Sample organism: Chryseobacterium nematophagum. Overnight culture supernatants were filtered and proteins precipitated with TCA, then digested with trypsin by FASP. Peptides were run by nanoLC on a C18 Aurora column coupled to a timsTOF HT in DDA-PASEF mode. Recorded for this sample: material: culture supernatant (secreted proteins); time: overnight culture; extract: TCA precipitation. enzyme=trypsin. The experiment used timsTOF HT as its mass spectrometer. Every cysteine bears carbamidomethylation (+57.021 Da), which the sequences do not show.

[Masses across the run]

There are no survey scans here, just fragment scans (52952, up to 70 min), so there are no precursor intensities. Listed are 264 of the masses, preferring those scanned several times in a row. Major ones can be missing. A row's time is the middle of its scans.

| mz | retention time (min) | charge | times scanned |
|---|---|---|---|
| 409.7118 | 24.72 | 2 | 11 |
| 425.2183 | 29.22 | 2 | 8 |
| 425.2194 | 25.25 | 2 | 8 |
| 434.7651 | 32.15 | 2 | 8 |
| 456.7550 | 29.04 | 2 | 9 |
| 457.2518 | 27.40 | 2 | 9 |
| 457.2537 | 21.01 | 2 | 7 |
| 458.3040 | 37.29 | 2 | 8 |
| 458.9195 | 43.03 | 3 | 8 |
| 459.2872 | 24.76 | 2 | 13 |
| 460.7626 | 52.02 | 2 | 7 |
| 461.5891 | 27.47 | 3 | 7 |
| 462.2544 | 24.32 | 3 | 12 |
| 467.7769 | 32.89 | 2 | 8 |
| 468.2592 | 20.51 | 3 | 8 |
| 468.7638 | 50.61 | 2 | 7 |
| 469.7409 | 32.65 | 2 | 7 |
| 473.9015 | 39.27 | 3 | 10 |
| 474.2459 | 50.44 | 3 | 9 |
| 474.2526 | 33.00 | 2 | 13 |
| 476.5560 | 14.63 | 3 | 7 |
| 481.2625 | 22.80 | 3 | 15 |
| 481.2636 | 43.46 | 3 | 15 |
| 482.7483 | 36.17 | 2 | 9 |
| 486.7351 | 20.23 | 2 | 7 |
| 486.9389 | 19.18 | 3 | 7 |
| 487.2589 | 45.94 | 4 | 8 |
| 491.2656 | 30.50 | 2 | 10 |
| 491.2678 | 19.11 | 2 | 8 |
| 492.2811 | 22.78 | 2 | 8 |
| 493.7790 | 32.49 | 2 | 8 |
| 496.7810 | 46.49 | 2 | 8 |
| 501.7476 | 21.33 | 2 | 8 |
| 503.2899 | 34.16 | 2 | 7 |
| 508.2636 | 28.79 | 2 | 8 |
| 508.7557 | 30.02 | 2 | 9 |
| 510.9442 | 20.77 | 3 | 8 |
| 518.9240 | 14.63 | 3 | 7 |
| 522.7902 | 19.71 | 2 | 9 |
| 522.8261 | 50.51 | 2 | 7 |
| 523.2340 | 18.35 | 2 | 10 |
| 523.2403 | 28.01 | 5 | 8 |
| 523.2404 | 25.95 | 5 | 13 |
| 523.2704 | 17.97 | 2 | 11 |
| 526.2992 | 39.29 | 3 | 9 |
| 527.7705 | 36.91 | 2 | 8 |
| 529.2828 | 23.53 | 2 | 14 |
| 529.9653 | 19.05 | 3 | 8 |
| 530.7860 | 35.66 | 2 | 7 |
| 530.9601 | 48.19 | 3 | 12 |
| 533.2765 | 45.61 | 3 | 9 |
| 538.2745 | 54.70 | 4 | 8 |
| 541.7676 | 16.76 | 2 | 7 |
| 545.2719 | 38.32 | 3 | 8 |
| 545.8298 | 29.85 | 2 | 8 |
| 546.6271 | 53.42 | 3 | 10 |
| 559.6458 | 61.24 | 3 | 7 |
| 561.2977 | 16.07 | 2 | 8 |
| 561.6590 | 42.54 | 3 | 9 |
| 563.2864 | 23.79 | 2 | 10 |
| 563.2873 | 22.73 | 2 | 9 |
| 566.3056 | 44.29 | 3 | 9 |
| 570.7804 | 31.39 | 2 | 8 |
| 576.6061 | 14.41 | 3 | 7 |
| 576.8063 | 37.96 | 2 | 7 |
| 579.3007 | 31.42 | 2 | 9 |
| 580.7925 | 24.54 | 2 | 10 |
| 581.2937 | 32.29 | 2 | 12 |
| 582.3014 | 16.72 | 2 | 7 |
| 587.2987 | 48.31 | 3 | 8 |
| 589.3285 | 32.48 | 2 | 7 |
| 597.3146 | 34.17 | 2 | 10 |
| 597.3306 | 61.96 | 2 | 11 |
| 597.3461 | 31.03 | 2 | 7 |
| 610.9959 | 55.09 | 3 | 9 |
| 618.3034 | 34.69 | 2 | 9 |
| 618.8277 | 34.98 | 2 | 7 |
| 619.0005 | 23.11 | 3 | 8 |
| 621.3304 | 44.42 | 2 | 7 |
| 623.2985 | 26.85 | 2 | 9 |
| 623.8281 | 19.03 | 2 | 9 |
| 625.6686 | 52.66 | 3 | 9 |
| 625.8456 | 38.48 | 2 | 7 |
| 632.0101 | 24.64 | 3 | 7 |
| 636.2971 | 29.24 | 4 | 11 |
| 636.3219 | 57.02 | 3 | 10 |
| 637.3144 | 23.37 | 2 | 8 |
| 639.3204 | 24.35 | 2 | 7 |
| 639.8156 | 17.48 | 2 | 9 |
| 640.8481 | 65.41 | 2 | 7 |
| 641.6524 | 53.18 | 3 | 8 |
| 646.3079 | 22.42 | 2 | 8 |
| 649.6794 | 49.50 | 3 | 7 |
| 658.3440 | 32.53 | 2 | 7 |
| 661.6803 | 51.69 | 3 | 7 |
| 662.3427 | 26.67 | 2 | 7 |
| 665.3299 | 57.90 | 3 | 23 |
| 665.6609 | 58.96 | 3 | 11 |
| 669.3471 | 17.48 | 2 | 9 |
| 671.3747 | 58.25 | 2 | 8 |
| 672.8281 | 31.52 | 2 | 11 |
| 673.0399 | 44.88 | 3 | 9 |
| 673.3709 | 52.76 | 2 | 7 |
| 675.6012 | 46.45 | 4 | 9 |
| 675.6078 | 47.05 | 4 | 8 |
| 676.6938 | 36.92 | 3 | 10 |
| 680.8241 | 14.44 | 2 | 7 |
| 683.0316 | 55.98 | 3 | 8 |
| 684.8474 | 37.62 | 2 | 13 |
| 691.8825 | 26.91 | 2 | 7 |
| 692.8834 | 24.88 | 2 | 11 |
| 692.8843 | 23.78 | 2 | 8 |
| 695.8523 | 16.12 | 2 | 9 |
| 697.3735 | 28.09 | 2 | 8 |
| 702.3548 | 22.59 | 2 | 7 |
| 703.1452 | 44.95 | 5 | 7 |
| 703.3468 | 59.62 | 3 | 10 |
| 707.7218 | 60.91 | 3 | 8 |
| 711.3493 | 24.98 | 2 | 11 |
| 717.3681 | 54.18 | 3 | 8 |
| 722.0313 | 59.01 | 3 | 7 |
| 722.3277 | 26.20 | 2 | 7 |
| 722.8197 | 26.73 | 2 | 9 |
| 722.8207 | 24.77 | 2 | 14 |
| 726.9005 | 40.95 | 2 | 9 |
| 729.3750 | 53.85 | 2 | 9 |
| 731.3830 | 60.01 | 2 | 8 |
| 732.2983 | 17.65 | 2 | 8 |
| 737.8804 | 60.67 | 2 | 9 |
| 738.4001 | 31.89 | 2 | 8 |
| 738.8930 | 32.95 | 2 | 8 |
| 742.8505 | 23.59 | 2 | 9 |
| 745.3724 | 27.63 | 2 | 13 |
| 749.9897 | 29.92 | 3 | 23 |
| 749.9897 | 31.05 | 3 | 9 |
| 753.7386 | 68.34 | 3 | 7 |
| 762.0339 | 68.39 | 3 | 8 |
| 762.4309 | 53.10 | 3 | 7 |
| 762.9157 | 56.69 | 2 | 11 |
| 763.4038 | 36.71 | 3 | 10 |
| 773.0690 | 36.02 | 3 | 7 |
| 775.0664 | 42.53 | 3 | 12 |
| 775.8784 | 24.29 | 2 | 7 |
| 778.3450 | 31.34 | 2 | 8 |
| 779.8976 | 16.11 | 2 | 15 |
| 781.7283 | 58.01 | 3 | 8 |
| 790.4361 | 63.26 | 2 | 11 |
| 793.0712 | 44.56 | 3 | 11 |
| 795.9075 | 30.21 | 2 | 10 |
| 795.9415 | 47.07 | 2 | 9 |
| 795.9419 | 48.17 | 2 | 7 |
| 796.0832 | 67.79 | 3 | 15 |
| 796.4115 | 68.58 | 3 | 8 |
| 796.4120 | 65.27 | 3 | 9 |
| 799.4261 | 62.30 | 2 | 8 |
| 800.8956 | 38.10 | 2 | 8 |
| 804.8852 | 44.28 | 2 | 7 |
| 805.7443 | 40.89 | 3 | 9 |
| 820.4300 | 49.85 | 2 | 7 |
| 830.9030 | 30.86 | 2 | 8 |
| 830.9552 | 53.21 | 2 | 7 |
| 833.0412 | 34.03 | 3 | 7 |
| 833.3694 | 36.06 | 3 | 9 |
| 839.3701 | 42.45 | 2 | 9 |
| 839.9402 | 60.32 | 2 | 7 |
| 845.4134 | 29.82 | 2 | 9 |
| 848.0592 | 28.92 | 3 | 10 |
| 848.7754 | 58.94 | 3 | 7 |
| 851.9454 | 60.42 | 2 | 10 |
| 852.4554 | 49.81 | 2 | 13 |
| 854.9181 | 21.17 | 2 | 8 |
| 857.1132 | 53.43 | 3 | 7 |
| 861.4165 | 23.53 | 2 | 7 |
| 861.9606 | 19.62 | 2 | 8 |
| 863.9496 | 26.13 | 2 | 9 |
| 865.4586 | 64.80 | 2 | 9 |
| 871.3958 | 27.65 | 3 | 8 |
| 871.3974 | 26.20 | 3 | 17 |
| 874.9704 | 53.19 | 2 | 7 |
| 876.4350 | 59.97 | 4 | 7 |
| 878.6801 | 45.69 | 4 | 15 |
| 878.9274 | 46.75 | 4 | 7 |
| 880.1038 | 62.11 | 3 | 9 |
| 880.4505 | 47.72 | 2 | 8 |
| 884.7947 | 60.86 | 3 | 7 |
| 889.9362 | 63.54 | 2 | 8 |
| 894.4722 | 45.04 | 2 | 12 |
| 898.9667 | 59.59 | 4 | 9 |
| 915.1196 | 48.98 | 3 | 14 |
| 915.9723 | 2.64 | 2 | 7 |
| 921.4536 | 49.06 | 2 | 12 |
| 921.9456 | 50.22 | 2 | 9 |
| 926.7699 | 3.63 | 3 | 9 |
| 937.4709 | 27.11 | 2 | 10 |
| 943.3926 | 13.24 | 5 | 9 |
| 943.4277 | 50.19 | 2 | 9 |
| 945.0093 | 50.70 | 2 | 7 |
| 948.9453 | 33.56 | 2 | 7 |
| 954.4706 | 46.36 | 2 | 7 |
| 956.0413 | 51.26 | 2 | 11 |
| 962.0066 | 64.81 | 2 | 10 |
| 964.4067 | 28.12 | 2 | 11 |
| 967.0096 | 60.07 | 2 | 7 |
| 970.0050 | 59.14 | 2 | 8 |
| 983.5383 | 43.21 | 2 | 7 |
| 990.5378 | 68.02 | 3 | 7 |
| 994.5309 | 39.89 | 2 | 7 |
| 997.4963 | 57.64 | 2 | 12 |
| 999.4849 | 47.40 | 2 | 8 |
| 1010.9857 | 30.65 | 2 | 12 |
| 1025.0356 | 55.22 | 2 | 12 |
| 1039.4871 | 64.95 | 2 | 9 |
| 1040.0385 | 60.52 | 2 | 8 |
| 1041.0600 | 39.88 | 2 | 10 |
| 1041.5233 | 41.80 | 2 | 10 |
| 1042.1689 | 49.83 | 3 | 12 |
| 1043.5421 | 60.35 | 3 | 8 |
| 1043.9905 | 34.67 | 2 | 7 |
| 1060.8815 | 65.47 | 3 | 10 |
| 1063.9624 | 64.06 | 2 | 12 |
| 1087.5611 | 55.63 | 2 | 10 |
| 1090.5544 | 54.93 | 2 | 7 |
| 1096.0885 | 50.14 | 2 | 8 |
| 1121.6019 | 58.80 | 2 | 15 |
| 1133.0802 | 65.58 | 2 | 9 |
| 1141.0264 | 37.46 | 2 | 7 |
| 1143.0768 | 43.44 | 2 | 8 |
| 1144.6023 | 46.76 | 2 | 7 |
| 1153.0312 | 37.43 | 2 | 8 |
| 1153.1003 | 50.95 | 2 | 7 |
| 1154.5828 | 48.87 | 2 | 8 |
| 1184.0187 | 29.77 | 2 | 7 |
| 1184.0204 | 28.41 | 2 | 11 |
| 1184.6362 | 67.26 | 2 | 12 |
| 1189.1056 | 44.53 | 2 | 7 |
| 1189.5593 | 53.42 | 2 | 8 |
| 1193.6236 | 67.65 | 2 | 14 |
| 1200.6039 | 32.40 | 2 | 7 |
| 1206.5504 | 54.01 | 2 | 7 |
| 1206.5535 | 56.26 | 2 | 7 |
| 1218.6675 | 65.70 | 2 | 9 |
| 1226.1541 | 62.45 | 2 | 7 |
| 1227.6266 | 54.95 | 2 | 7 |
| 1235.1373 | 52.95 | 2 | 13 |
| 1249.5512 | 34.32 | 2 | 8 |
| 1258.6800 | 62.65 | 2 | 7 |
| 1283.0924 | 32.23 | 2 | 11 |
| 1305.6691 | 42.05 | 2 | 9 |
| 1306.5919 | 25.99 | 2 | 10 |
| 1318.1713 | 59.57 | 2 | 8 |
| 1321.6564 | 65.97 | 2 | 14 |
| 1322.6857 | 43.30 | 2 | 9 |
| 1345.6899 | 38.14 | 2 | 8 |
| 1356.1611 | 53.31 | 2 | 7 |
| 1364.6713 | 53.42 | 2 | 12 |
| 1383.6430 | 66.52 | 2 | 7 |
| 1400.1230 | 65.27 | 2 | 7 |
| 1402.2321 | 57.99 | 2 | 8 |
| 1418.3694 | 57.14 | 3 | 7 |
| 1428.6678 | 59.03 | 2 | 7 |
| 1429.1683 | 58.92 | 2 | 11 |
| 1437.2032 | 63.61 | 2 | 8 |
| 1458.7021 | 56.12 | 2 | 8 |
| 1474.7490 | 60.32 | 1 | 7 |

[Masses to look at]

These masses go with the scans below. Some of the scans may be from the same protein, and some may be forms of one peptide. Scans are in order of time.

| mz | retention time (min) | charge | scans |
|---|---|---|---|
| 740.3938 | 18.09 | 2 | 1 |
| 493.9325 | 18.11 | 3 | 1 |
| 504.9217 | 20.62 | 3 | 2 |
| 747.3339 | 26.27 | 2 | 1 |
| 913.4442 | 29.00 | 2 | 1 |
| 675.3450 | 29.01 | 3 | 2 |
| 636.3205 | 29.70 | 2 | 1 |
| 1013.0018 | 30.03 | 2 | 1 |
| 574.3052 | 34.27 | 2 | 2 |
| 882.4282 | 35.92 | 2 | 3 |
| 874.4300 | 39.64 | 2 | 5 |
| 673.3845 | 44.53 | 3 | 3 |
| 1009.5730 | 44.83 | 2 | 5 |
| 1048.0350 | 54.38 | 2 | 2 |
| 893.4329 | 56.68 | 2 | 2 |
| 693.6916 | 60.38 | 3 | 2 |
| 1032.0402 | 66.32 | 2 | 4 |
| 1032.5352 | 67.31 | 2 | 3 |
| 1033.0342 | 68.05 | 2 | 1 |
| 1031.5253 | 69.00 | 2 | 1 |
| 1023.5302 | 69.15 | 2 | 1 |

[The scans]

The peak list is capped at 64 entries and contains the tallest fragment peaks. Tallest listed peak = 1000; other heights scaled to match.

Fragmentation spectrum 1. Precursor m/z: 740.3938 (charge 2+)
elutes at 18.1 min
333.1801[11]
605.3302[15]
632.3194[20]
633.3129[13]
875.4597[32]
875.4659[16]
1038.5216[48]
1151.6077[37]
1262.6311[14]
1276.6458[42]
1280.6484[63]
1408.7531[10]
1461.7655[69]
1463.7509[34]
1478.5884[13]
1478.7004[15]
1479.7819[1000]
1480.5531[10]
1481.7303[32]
Possible sequences: {"AKELYNKNSVEGK": "very strong"}
What each peak is: 333.1801 y3 | 605.3302 b5 | 632.3194 y11-NH3^2+ | 875.4597 y8 | 1038.5216 y9 | 1151.6077 y10 | 1262.6311 y11-H2O | 1276.6458 b11 | 1280.6484 y11 | 1408.7531 y12 | 1479.7819 parent

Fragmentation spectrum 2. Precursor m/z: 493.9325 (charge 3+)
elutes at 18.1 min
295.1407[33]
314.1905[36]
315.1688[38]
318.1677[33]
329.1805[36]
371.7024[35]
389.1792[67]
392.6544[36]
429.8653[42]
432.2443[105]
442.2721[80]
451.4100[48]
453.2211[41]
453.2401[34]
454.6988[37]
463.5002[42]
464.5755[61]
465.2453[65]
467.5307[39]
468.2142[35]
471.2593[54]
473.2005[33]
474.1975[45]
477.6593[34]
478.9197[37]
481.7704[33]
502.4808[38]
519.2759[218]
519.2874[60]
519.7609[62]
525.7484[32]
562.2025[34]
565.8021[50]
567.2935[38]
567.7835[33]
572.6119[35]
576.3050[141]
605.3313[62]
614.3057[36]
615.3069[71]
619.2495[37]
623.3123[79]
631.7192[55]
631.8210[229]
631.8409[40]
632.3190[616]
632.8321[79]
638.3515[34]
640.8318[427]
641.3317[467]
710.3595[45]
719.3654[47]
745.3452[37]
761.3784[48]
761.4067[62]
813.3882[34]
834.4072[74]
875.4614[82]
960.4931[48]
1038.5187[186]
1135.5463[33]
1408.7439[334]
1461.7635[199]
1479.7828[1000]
The same neutral mass as scan 1, at another charge and at about the same time. The peaks in common include that scan's b5, y8, y9 and y12.
Possible sequences: {"AKELYNKNSVEGK": "very strong"}
What each peak is: 315.1688 y3-H2O | 329.1805 b3 | 432.2443 y4 | 442.2721 b4 | 519.2759 y5 | 519.2874 internal-LYNK | 519.7609 y9^2+ | 565.8021 b10-NH3^2+ | 567.2935 y10-H2O^2+ | 567.7835 y10-NH3^2+ | 576.3050 y10^2+ | 605.3313 b5 | 615.3069 y6-H2O | 631.8210 y11-H2O^2+ | 632.3190 y11-NH3^2+ | 640.8318 y11^2+ | 641.3317 y11^2+ 13C | 719.3654 b6 | 761.4067 y7 | 875.4614 y8 | 1038.5187 y9 | 1408.7439 y12 | 1479.7828 parent

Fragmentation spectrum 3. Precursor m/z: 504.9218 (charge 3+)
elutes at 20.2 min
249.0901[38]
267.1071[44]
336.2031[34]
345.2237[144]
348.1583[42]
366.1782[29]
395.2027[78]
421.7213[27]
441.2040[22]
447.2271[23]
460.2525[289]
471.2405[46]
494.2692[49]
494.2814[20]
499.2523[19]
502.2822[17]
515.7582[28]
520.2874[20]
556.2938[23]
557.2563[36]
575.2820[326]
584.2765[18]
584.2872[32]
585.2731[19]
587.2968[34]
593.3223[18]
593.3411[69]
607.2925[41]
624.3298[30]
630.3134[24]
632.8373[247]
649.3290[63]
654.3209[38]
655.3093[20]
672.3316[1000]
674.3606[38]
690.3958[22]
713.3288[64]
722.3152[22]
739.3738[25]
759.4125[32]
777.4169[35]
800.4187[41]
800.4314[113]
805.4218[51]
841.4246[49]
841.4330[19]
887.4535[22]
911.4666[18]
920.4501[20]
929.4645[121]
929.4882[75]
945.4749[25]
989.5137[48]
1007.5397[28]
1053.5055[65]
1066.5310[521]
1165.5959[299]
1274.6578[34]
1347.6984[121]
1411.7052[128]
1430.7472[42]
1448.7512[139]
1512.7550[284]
Possible sequences: none found

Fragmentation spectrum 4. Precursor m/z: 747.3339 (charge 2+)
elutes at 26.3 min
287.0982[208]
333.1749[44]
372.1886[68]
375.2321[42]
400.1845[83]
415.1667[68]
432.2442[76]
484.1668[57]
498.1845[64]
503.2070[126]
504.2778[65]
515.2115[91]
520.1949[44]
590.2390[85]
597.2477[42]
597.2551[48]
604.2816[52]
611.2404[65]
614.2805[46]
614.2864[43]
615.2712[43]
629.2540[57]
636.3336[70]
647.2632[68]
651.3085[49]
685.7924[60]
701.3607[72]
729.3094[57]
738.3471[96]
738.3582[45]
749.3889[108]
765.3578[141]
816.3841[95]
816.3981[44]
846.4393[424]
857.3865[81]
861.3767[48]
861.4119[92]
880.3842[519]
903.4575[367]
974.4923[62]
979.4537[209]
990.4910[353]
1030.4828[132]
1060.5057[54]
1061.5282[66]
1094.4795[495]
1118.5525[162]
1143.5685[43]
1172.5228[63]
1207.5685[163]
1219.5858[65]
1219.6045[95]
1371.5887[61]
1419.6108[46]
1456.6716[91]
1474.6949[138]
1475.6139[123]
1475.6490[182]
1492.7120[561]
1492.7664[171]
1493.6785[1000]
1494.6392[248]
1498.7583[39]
Possible sequences: {"NGDIDVDNM[Oxidation]EVTR": "very strong"}
What each peak is: 287.0982 b3 | 372.1886 a4 | 375.2321 y3 | 400.1845 b4 | 498.1845 b5-NH3 | 504.2778 y4 | 515.2115 b5 | 597.2551 b6-NH3 | 604.2816 y10^2+ | 614.2805 b6 | 651.3085 y5 | 701.3607 y6-CH4SO | 729.3094 b7 | 765.3578 y6 | 816.3841 y7-CH4SO | 880.3842 y7 | 979.4537 y8 | 1030.4828 y9-CH4SO | 1094.4795 y9 | 1143.5685 y10-CH4SO | 1207.5685 y10

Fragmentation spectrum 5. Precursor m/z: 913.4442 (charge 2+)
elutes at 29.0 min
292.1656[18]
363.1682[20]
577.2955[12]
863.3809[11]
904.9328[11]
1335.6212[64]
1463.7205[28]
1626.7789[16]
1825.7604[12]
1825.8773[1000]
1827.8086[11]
Possible sequences: {"AQYKPVFEGNDSTQNK": "strong"}
What each peak is: 363.1682 b3 | 577.2955 y5 | 863.3809 y8 | 904.9328 parent-NH3^2+ | 1335.6212 y12 | 1463.7205 y13 | 1626.7789 y14 | 1825.8773 parent

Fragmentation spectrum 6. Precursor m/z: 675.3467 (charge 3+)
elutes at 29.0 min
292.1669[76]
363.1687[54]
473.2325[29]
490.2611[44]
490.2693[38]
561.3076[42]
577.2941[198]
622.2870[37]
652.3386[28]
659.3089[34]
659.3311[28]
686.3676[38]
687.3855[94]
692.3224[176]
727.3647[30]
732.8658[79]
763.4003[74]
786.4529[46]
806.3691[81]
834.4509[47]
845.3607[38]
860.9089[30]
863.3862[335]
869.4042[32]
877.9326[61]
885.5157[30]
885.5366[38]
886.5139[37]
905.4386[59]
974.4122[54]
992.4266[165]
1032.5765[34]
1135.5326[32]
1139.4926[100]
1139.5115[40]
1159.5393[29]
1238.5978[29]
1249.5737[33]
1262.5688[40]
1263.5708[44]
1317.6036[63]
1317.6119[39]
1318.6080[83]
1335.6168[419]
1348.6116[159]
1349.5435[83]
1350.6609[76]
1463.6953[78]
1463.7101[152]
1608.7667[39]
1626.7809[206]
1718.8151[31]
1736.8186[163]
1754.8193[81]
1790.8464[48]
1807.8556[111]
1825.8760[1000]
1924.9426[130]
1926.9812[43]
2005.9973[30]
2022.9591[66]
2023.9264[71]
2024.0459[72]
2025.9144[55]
Compared with scan 5, this peptide measures about 198.14 Da heavier. The peaks in common include that scan's y5, y8, y12, y13 and y14. Moved by the same mass: that scan's b3 to 561.3076 (b5 here).
Possible sequences: {"VVAQYKPVFEGNDSTQNK": "very strong"}
What each peak is: 292.1669 internal-YK | 363.1687 internal-AQY | 473.2325 y4-NH3 | 490.2611 y4 | 561.3076 b5 | 577.2941 y5 | 659.3089 y12-H2O^2+ | 692.3224 y6 | 786.4529 b7 | 806.3691 y7 | 863.3862 y8 | 869.4042 y15-NH3^2+ | 877.9326 y15^2+ | 885.5157 b8 | 974.4122 y9-H2O | 992.4266 y9 | 1032.5765 b9 | 1139.4926 y10 | 1317.6036 y12-H2O | 1318.6080 y12-NH3 | 1335.6168 y12 | 1463.7101 y13 | 1608.7667 y14-H2O | 1626.7809 y14 | 1736.8186 y15-H2O | 1754.8193 y15 | 1807.8556 y16-H2O | 1825.8760 y16 | 1924.9426 y17

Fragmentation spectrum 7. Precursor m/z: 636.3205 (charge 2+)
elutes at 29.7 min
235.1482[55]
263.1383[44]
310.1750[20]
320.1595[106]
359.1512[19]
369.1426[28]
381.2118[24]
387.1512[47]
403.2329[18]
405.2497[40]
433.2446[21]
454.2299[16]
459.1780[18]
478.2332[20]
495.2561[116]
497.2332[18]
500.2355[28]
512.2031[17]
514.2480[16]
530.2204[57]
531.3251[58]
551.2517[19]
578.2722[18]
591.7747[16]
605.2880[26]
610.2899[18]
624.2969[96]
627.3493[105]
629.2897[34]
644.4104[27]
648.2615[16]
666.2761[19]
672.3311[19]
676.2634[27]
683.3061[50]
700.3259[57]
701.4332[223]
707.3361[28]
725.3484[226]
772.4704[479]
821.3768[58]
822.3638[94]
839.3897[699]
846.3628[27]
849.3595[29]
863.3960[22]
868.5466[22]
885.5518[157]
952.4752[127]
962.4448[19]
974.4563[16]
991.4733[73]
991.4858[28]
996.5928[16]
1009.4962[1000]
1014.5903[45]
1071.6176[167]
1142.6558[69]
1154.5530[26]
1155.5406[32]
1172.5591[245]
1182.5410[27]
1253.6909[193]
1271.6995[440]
Possible sequences: {"VYGINTENAYK": "very strong"}
What each peak is: 235.1482 a2 | 263.1383 b2 | 310.1750 y2 | 320.1595 b3 | 381.2118 y3 | 405.2497 a4 | 433.2446 b4 | 478.2332 y4-NH3 | 495.2561 y4 | 578.2722 y10-NH3^2+ | 624.2969 y5 | 707.3361 y6-H2O | 725.3484 y6 | 821.3768 y7-H2O | 822.3638 y7-NH3 | 839.3897 y7 | 952.4752 y8 | 962.4448 b9 | 991.4858 y9-H2O | 1009.4962 y9 | 1154.5530 y10-H2O | 1155.5406 y10-NH3 | 1172.5591 y10
Probably co-isolated: EAGEIAGLKVER, 2+, precursor 636.35. Ions: 387.1512 b4 | 403.2329 y3 | 500.2355 b5 | 531.3251 y4 | 644.4104 y5 | 701.4332 y6 | 772.4704 y7 | 885.5518 y8 | 1014.5903 y9 | 1071.6176 y10 | 1142.6558 y11

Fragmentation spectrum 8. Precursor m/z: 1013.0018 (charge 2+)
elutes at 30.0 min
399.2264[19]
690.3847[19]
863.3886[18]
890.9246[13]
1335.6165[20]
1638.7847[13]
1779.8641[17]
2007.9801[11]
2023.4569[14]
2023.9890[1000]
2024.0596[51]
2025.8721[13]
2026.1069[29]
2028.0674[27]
Possible sequences: {"VVAQ[Deamidated]YKPVFEGNDSTQNK": "weak"}
What each peak is: 399.2264 b4 | 690.3847 b6 | 863.3886 y8 | 1335.6165 y12

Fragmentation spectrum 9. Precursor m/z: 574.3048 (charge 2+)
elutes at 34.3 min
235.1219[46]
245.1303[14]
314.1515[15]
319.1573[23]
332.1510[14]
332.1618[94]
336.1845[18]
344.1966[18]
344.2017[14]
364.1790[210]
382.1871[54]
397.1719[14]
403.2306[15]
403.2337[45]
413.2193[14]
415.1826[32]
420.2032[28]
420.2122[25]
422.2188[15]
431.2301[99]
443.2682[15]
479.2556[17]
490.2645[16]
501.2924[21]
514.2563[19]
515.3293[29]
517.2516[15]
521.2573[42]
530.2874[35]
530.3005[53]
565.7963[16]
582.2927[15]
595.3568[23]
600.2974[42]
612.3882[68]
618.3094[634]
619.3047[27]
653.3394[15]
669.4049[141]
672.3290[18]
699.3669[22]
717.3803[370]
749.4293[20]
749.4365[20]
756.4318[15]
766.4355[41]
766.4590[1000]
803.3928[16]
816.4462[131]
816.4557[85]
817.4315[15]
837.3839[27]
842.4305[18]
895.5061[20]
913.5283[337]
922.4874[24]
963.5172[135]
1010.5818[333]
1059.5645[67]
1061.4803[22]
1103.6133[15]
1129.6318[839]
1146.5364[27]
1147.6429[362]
Possible sequences: {"SPFVVPTTDGK": "very strong"}
What each peak is: 314.1515 b3-H2O | 319.1573 y3 | 332.1618 b3 | 344.1966 internal-PFV | 403.2337 a4 | 413.2193 b4-H2O | 415.1826 internal-PTTD | 420.2122 y4 | 431.2301 b4 | 443.2682 internal-PFVV | 521.2573 y5 | 530.3005 b5 | 565.7963 parent-NH3^2+ | 600.2974 y6-H2O | 618.3094 y6 | 699.3669 y7-H2O | 717.3803 y7 | 816.4462 y8 | 963.5172 y9
Probably co-isolated: HPFPGPGLGIR, 2+, precursor 574.32. Ions: 235.1219 b2 | 382.1871 b3 | 515.3293 y5 | 612.3882 y6 | 669.4049 y7 | 766.4590 y8 | 913.5283 y9 | 1010.5818 y10

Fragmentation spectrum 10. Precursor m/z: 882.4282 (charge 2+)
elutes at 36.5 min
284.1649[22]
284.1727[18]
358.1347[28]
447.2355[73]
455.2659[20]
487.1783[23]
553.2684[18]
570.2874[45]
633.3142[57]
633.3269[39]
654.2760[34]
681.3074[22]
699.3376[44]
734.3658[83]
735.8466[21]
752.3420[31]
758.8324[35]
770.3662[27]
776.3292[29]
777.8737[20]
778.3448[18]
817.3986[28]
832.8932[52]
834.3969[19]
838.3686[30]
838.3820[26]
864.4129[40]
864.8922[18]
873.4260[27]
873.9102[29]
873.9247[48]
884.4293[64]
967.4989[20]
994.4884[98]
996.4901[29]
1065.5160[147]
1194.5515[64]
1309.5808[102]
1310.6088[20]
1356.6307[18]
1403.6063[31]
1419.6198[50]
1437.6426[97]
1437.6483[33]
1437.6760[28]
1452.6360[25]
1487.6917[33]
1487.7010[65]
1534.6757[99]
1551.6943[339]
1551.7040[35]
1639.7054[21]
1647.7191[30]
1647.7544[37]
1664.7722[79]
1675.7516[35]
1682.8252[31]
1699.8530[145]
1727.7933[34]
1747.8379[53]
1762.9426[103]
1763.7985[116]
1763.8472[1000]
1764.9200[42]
Possible sequences: {"VINQDEALM[Oxidation]TWYHK": "very strong"}
What each peak is: 284.1727 y2 | 358.1347 internal-NQD | 447.2355 y3 | 455.2659 b4 | 487.1783 internal-NQDE | 553.2684 b5-NH3 | 570.2874 b5 | 633.3142 y4 | 699.3376 b6 | 734.3658 y5 | 770.3662 b7 | 817.3986 y6-CH4SO | 832.8932 y13^2+ | 873.4260 parent-H2O^2+ | 873.9102 parent-NH3^2+ | 873.9247 parent-H2O^2+ 13C | 994.4884 y7 | 1065.5160 y8 | 1194.5515 y9 | 1309.5808 y10 | 1419.6198 y11-H2O | 1437.6483 y11 | 1487.6917 y12-CH4SO | 1534.6757 y12-NH3 | 1551.6943 y12 | 1647.7544 y13-NH3 | 1664.7722 y13 | 1763.8472 parent

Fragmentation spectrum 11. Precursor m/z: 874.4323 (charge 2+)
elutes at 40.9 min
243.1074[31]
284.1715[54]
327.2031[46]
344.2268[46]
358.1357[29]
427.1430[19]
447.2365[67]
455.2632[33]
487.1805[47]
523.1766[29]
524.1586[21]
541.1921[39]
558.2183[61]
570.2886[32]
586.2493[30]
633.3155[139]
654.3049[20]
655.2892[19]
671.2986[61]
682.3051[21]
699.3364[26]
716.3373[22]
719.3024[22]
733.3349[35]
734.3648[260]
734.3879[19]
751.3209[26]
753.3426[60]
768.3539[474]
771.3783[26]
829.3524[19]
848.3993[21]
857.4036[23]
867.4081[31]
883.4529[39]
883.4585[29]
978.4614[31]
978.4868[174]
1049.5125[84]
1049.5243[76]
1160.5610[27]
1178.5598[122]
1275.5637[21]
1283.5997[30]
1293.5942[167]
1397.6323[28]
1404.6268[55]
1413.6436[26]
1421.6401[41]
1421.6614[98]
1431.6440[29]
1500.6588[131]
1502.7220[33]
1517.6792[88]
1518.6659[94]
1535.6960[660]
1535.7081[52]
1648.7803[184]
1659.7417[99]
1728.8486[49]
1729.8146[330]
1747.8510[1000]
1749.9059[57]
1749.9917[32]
Relative to scan 10, this peptide measures about 15.99 Da lighter. Shared peaks include scan 10's b4, b5, b6, y2, y3, y4 and y5. Shifted by that mass: that scan's y7 to 978.4868, y8 to 1049.5243, y9 to 1178.5598, y10 to 1293.5942, y11 to 1421.6614.
Possible sequences: {"VINQDEALMTWYHK": "very strong"}
What each peak is: 243.1074 internal-NQ | 284.1715 y2 | 327.2031 b3 | 358.1357 internal-NQD | 447.2365 y3 | 455.2632 b4 | 487.1805 internal-NQDE | 570.2886 b5 | 633.3155 y4 | 682.3051 b6-NH3 | 699.3364 b6 | 734.3648 y5 | 753.3426 b7-NH3 | 768.3539 y12^2+ | 883.4529 b8 | 978.4868 y7 | 1049.5243 y8 | 1160.5610 y9-H2O | 1178.5598 y9 | 1283.5997 b11-H2O | 1293.5942 y10 | 1404.6268 y11-NH3 | 1421.6614 y11 | 1517.6792 y12-H2O | 1518.6659 y12-NH3 | 1535.6960 y12 | 1648.7803 y13 | 1747.8510 parent

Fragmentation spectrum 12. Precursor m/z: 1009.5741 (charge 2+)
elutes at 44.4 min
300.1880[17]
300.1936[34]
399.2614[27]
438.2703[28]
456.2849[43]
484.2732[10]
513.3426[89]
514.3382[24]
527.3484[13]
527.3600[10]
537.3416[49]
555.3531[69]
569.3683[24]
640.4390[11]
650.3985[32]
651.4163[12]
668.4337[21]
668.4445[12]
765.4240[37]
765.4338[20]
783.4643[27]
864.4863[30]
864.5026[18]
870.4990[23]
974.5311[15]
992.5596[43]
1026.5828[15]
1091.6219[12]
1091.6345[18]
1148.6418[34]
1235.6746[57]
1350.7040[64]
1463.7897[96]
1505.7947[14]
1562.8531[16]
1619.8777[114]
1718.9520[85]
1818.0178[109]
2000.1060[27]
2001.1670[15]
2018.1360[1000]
Possible sequences: {"TVVVGVLDSGVQVDHPGLVK": "very strong"}
What each peak is: 300.1936 b3 | 399.2614 b4 | 438.2703 b5-H2O | 456.2849 b5 | 513.3426 y5 | 527.3600 a6 | 537.3416 b6-H2O | 555.3531 b6 | 640.4390 a7 | 650.3985 y6 | 668.4337 b7 | 765.4240 y7 | 783.4643 b8 | 864.4863 y8 | 870.4990 b9 | 974.5311 y9-H2O | 992.5596 y9 | 1026.5828 b11 | 1091.6219 y10 | 1148.6418 y11 | 1235.6746 y12 | 1350.7040 y13 | 1463.7897 y14 | 1505.7947 b15 | 1562.8531 y15 | 1619.8777 y16 | 1718.9520 y17 | 1818.0178 y18 | 2018.1360 parent

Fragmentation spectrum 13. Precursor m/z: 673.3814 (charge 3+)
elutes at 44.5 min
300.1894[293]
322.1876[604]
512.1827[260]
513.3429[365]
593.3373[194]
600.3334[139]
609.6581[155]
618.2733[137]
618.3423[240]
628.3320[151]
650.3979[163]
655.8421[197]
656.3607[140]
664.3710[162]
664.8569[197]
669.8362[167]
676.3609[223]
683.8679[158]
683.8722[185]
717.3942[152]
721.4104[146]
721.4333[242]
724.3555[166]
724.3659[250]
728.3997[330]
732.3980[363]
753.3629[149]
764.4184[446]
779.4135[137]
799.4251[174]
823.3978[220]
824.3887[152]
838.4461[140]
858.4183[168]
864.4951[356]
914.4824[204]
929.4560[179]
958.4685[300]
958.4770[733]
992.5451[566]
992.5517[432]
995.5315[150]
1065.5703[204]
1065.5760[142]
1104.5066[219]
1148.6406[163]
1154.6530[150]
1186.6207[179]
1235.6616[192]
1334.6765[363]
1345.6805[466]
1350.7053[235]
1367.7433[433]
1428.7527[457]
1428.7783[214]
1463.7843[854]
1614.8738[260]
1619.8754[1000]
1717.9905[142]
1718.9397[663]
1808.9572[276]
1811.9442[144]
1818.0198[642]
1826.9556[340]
Same neutral mass as scan 12, in a different charge state and at about the same time. Shared peaks include that scan's y9, y11, y12, y13, y14, y16, y17 and y18.
Possible sequences: {"TVVVGVLDSGVQVDHPGLVK": "very strong"}
What each peak is: 300.1894 b3 | 513.3429 y5 | 618.3423 y12^2+ | 650.3979 y6 | 732.3980 y14^2+ | 864.4951 y8 | 992.5517 y9 | 1148.6406 y11 | 1154.6530 b12 | 1235.6616 y12 | 1350.7053 y13 | 1463.7843 y14 | 1619.8754 y16 | 1718.9397 y17 | 1818.0198 y18

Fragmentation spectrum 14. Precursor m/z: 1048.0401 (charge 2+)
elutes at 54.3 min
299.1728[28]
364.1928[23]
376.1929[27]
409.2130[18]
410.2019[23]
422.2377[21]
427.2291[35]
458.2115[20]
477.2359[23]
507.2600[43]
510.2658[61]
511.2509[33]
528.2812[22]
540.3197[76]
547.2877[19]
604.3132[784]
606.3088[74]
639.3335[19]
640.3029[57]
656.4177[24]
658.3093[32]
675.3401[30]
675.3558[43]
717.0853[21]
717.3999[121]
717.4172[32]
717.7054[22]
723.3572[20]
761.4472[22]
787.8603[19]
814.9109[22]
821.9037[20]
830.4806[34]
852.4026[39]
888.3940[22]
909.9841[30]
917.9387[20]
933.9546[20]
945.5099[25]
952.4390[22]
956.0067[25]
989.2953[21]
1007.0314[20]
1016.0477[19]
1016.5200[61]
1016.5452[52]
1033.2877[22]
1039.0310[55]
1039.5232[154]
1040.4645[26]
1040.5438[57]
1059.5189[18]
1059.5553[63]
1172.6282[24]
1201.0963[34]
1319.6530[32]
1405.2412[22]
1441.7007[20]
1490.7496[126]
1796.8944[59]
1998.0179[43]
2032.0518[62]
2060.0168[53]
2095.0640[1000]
Possible sequences: {"QGLQTFTM[Oxidation]INDLIPNM[Oxidation]VK": "very strong"}
What each peak is: 299.1728 b3 | 376.1929 y3-NH3 | 409.2130 b4-H2O | 410.2019 b4-NH3 | 427.2291 b4 | 507.2600 y4 | 510.2658 b5-H2O | 511.2509 b5-NH3 | 528.2812 b5 | 604.3132 y5 | 658.3093 b6-NH3 | 675.3401 b6 | 717.3999 y6 | 830.4806 y7 | 945.5099 y8 | 1039.0310 parent-H2O^2+ | 1039.5232 parent-NH3^2+ | 1059.5553 y9 | 1172.6282 y10 | 1319.6530 y11 | 1796.8944 y15 | 2095.0640 parent

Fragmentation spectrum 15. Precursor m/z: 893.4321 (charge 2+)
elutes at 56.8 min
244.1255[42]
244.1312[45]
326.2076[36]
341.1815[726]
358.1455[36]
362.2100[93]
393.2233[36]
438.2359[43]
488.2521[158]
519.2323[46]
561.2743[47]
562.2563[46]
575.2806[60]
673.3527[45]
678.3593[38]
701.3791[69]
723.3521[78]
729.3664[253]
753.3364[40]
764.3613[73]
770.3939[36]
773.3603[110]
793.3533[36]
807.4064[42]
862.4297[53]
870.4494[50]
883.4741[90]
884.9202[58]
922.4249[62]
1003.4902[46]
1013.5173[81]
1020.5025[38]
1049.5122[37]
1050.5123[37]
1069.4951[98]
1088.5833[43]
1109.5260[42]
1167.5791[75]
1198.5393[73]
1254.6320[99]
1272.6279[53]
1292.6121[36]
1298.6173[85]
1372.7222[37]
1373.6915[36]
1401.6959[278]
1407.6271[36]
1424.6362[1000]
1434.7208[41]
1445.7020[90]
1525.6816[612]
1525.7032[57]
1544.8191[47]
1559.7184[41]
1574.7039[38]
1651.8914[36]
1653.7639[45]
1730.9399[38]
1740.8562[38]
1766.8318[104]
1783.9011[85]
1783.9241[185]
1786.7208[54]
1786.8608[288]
Possible sequences: {"FITPEEFDELGDFAR": "strong"}
What each peak is: 362.2100 b3 | 393.2233 y3 | 678.3593 y6 | 807.4064 y7 | 922.4249 y8 | 1069.4951 y9 | 1198.5393 y10 | 1424.6362 y12 | 1525.6816 y13

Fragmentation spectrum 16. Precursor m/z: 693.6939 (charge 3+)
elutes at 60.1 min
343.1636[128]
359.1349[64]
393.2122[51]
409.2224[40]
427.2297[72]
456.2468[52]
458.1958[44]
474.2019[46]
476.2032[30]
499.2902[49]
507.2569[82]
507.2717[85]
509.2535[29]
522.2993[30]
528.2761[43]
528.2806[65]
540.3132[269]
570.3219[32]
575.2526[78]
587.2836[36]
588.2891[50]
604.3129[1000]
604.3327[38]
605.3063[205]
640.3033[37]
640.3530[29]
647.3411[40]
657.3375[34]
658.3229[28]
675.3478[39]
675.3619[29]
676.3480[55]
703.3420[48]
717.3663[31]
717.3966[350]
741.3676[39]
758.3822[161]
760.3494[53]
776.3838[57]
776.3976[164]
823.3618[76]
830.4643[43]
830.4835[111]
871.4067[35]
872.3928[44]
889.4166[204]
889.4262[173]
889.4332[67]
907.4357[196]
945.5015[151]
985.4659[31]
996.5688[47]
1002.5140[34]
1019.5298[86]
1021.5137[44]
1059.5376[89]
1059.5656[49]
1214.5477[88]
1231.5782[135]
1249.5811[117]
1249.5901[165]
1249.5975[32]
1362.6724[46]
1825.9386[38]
Against scan 14, the neutral mass is about 16.01 Da lighter. The peaks in common include that scan's b5, b6, y4, y5, y6, y7, y8 and y9.
Possible sequences: {"QGLQTFTMINDLIPNM[Oxidation]VK": "very strong"}
What each peak is: 343.1636 internal-IND | 393.2122 y3 | 409.2224 b4-H2O | 427.2297 b4 | 456.2468 internal-INDL | 474.2019 internal-MIND | 507.2569 y4 | 528.2761 b5 | 540.3132 y5-CH4SO | 587.2836 y5-NH3 | 604.3129 y5 | 657.3375 b6-H2O | 658.3229 b6-NH3 | 675.3478 b6 | 717.3966 y6 | 758.3822 b7-H2O | 776.3976 b7 | 830.4835 y7 | 889.4262 b8-H2O | 907.4357 b8 | 945.5015 y8 | 1002.5140 b9-H2O | 1059.5376 y9 | 1231.5782 b11-H2O | 1249.5901 b11 | 1362.6724 b12

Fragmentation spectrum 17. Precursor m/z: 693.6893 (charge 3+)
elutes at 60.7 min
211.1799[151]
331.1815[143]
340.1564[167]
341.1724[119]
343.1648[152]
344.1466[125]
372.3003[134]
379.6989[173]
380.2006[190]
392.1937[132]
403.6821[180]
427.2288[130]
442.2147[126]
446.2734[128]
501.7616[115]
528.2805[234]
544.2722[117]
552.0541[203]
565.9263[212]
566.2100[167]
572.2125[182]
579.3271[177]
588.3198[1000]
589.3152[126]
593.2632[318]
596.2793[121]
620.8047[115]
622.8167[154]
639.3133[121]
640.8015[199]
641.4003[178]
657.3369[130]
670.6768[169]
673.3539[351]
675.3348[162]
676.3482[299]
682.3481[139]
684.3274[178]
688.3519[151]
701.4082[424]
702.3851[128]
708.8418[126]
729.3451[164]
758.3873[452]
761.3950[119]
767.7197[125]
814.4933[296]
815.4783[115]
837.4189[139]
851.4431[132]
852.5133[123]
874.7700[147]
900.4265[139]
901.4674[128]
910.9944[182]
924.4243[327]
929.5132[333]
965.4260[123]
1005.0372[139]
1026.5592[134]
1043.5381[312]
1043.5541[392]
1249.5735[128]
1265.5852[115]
Same precursor as scan 16. A modification may sit on another residue here, which would move the fragments between the two sites. Shared peaks include that scan's b4, b5 and b6.
Possible sequences: {"QGLQTFTM[Oxidation]INDLIPNMVK": "strong"}
What each peak is: 343.1648 internal-IND | 427.2288 b4 | 442.2147 internal-PNMV | 528.2805 b5 | 588.3198 y5 | 657.3369 b6-H2O | 675.3348 b6 | 701.4082 y6 | 758.3873 b7-H2O | 814.4933 y7 | 929.5132 y8 | 1043.5541 y9 | 1265.5852 b11

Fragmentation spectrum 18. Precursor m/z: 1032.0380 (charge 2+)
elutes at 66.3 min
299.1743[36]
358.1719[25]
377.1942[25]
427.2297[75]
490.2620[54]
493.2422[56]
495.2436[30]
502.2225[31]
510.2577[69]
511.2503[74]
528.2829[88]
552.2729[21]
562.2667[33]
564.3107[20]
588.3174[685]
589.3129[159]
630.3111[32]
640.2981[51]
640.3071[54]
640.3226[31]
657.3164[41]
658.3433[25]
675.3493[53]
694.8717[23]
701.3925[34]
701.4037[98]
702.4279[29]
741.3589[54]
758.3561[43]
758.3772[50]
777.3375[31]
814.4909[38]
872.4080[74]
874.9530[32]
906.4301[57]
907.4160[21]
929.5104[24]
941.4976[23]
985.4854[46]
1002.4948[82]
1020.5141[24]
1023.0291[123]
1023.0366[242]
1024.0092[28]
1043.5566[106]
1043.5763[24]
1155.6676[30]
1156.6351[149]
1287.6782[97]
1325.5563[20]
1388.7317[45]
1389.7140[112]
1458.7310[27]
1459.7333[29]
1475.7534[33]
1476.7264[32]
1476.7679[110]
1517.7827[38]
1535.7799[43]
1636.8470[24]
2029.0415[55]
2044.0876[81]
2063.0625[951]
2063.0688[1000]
Against scan 17, the neutral mass is about 15.98 Da lighter. Shared peaks include that scan's b4, b5, b6, y5, y6, y7, y8 and y9.
Possible sequences: {"QGLQTFTMINDLIPNMVK": "very strong"}
What each peak is: 299.1743 b3 | 427.2297 b4 | 510.2577 b5-H2O | 511.2503 b5-NH3 | 528.2829 b5 | 588.3174 y5 | 675.3493 b6 | 694.8717 y12^2+ | 701.4037 y6 | 758.3772 b7-H2O | 814.4909 y7 | 929.5104 y8 | 1002.4948 b9-H2O | 1020.5141 b9 | 1023.0291 parent-H2O^2+ | 1043.5566 y9 | 1156.6351 y10 | 1287.6782 y11 | 1388.7317 y12 | 1458.7310 b13-NH3 | 1459.7333 b13-NH3 13C | 1475.7534 b13 | 1517.7827 y13-H2O | 1535.7799 y13 | 1636.8470 y14 | 2063.0688 parent

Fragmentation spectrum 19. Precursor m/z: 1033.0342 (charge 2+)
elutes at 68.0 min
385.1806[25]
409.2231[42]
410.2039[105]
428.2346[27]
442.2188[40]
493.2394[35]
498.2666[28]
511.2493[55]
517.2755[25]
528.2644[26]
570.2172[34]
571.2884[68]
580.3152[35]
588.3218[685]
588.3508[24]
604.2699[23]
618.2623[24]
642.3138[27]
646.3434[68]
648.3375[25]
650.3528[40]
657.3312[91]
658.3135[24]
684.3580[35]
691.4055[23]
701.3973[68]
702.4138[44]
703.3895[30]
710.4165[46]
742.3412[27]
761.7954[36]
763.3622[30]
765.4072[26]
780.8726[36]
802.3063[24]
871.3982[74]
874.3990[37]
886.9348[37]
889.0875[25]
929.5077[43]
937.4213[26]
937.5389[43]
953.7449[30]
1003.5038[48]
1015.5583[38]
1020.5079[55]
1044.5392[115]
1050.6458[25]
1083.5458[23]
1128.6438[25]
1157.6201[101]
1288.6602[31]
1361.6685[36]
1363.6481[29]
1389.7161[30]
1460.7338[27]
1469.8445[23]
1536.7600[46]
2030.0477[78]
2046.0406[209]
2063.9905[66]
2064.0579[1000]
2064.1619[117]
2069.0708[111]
Possible sequences: {"QGLQTFTMIN[Deamidated]DLIPNMVK at M+1": "strong"}
What each peak is: 409.2231 b4-H2O | 410.2039 b4-NH3 | 511.2493 b5-NH3 | 571.2884 y5-NH3 | 588.3218 y5 | 657.3312 b6-H2O | 658.3135 b6-NH3 | 701.3973 y6 | 929.5077 y8 | 1003.5038 b9-NH3 | 1020.5079 b9 | 1044.5392 y9 | 1157.6201 y10 | 1288.6602 y11 | 1363.6481 b12 | 1389.7161 y12 | 1536.7600 y13

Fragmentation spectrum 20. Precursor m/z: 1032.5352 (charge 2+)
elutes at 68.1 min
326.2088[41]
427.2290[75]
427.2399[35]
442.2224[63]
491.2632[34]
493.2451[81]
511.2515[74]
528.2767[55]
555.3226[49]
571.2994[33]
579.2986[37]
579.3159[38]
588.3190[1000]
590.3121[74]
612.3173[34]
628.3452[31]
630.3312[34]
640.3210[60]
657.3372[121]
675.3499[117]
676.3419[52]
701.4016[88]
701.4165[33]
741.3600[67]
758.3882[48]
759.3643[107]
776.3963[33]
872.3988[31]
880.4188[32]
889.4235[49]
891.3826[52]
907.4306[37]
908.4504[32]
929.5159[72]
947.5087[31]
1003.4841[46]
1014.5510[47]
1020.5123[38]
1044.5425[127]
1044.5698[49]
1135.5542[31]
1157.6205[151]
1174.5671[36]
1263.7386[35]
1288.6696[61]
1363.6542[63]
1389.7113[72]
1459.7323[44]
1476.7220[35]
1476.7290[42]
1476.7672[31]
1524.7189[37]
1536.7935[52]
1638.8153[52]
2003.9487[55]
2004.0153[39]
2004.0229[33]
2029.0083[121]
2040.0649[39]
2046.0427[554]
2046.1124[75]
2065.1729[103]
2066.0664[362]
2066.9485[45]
Relative to scan 18, this peptide measures about 0.99 Da heavier. Recurring here: that scan's b4, b5, b6, b9, y5, y6 and y8. Moved by the same mass: scan 18's b13 to 1476.7290, y9 to 1044.5425, y10 to 1157.6205, y11 to 1288.6696, y12 to 1389.7113.
Possible sequences: {"QGLQTFTMIN[Deamidated]DLIPNMVK": "very strong"}
What each peak is: 427.2290 b4 | 491.2632 y4 | 493.2451 internal-FTMI | 511.2515 b5-NH3 | 528.2767 b5 | 571.2994 y5-NH3 | 579.3159 y10^2+ | 588.3190 y5 | 657.3372 b6-H2O | 675.3499 b6 | 701.4016 y6 | 758.3882 b7-H2O | 759.3643 b7-NH3 | 776.3963 b7 | 889.4235 b8-H2O | 907.4306 b8 | 929.5159 y8 | 1003.4841 b9-NH3 | 1020.5123 b9 | 1044.5425 y9 | 1135.5542 b10 | 1157.6205 y10 | 1288.6696 y11 | 1363.6542 b12 | 1389.7113 y12 | 1459.7323 b13-NH3 | 1476.7290 b13 | 1536.7935 y13

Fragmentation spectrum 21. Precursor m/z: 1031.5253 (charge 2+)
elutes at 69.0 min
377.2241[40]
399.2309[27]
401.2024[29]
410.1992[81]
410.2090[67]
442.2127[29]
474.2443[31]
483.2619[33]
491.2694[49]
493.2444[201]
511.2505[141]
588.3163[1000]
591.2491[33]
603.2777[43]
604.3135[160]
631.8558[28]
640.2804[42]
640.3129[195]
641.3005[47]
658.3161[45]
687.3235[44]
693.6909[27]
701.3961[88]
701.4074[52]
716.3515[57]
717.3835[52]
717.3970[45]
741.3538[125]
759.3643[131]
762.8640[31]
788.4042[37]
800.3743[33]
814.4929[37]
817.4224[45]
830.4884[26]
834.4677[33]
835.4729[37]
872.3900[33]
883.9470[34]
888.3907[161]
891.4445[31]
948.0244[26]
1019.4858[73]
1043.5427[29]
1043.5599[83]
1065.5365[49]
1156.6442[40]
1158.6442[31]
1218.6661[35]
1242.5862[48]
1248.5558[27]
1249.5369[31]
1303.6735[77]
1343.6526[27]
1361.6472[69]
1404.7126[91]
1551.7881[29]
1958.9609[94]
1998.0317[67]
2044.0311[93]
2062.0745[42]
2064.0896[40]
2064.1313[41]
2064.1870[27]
Compared with scan 17, the neutral mass is about 17.01 Da lighter. Recurring here: scan 17's y5, y6, y7 and y9. Shifted by that mass: that scan's b6 to 658.3161, b11 to 1248.5558.
Possible sequences: {"[Gln->pyro-Glu]-QGLQTFTM[Oxidation]INDLIPNMVK": "very strong"}
What each peak is: 377.2241 y3 | 410.1992 b4 | 442.2127 internal-PNMV | 474.2443 y4-NH3 | 491.2694 y4 | 493.2444 b5-H2O | 511.2505 b5 | 588.3163 y5 | 640.3129 b6-H2O | 641.3005 b6-NH3 | 658.3161 b6 | 701.3961 y6 | 741.3538 b7-H2O | 759.3643 b7 | 814.4929 y7 | 888.3907 b8-H2O | 1019.4858 b9 | 1043.5599 y9 | 1156.6442 y10 | 1248.5558 b11 | 1303.6735 y11 | 1343.6526 b12-H2O | 1361.6472 b12 | 1404.7126 y12 | 1551.7881 y13

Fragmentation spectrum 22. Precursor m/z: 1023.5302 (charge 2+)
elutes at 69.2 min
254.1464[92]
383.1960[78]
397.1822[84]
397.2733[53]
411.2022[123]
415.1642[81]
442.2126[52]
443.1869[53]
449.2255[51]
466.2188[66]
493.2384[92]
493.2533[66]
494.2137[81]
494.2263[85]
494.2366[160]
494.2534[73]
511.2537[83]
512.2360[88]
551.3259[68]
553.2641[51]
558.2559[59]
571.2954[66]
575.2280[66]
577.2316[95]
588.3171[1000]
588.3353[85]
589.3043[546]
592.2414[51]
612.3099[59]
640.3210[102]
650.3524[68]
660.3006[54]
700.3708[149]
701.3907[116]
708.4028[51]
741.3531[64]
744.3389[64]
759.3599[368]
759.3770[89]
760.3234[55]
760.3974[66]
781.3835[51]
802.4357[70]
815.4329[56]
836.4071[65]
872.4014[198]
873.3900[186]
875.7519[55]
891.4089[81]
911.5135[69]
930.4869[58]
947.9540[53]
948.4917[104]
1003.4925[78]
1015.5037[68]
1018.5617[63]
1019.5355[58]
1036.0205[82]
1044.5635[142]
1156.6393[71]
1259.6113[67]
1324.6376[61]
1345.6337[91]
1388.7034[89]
Against scan 21, the neutral mass is about 15.99 Da lighter. Recurring here: that scan's b5, b7, y5, y6 and y10. Moved by the same mass: that scan's b9 to 1003.4925, b12 to 1345.6337, y12 to 1388.7034.
Possible sequences: {"[Gln->pyro-Glu]-QGLQTFTMINDLIPNMVK": "strong"}
What each peak is: 254.1464 a3 | 442.2126 internal-PNMV | 493.2384 b5-H2O | 494.2263 b5-NH3 | 511.2537 b5 | 571.2954 y5-NH3 | 588.3171 y5 | 640.3210 b6-H2O | 701.3907 y6 | 741.3531 b7-H2O | 759.3599 b7 | 872.4014 b8-H2O | 873.3900 b8-NH3 | 911.5135 y8-H2O | 930.4869 y16-H2O^2+ | 1003.4925 b9 | 1156.6393 y10 | 1345.6337 b12 | 1388.7034 y12

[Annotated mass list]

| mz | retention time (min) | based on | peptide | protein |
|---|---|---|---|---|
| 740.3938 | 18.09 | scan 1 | AKELYNKNSVEGK | Peptidase S8 (A0A3M7L7S0) |
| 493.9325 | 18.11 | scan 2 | AKELYNKNSVEGK | Peptidase S8 (A0A3M7L7S0) |
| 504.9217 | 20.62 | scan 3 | unknown | - |
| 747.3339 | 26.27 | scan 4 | NGDIDVDNM[Oxidation]EVTR | Peptidase S8 (A0A3M7L7S0) |
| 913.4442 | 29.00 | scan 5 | AQYKPVFEGNDSTQNK | Peptidase S8 (A0A3M7L7S0) |
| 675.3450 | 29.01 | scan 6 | VVAQYKPVFEGNDSTQNK | Peptidase S8 (A0A3M7L7S0) |
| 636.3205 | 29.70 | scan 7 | VYGINTENAYK | Peptidase S8 (A0A3M7L7S0) |
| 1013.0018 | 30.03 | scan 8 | VVAQ[Deamidated]YKPVFEGNDSTQNK (uncertain) | Peptidase S8 (A0A3M7L7S0), if the peptide is right |
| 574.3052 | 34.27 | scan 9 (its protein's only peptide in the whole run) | SPFVVPTTDGK | Cupin domain-containing protein (A0A3M7TF97) (rests on one peptide) |
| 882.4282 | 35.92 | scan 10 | VINQDEALM[Oxidation]TWYHK | Peptidase S8 (A0A3M7L7S0) |
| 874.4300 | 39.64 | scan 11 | VINQDEALMTWYHK | Peptidase S8 (A0A3M7L7S0) |
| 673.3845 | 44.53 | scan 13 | TVVVGVLDSGVQVDHPGLVK | Peptidase S8 (A0A3M7L7S0) |
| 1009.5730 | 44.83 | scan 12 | TVVVGVLDSGVQVDHPGLVK | Peptidase S8 (A0A3M7L7S0) |
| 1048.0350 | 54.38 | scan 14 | QGLQTFTM[Oxidation]INDLIPNM[Oxidation]VK | Peptidase S8 (A0A3M7L7S0) |
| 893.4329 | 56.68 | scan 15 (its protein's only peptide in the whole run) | FITPEEFDELGDFAR | lipA (rests on one peptide) |
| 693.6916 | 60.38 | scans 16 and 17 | QGLQTFTMINDLIPNM[Oxidation]VK | Peptidase S8 (A0A3M7L7S0) |
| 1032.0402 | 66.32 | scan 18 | QGLQTFTMINDLIPNMVK | Peptidase S8 (A0A3M7L7S0) |
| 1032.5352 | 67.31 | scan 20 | QGLQTFTMIN[Deamidated]DLIPNMVK | Peptidase S8 (A0A3M7L7S0) |
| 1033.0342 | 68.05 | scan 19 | QGLQTFTMIN[Deamidated]DLIPNMVK at M+1 | Peptidase S8 (A0A3M7L7S0) |
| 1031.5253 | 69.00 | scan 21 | [Gln->pyro-Glu]-QGLQTFTM[Oxidation]INDLIPNMVK | Peptidase S8 (A0A3M7L7S0) |
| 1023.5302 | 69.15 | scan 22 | [Gln->pyro-Glu]-QGLQTFTMINDLIPNMVK | Peptidase S8 (A0A3M7L7S0) |

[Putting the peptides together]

- Scans 1, 2, 4, 5, 6, 7, 10, 11, 12, 13, 14, 16, 17, 18, 19, 20, 21 and 22: 8 peptides of Peptidase S8 (D1632_14605, A0A3M7L7S0). These scans cover residues 26-39, 46-56, 67-86, 121-151 and 167-197 of its 556 residues. Scan 8 may belong here too.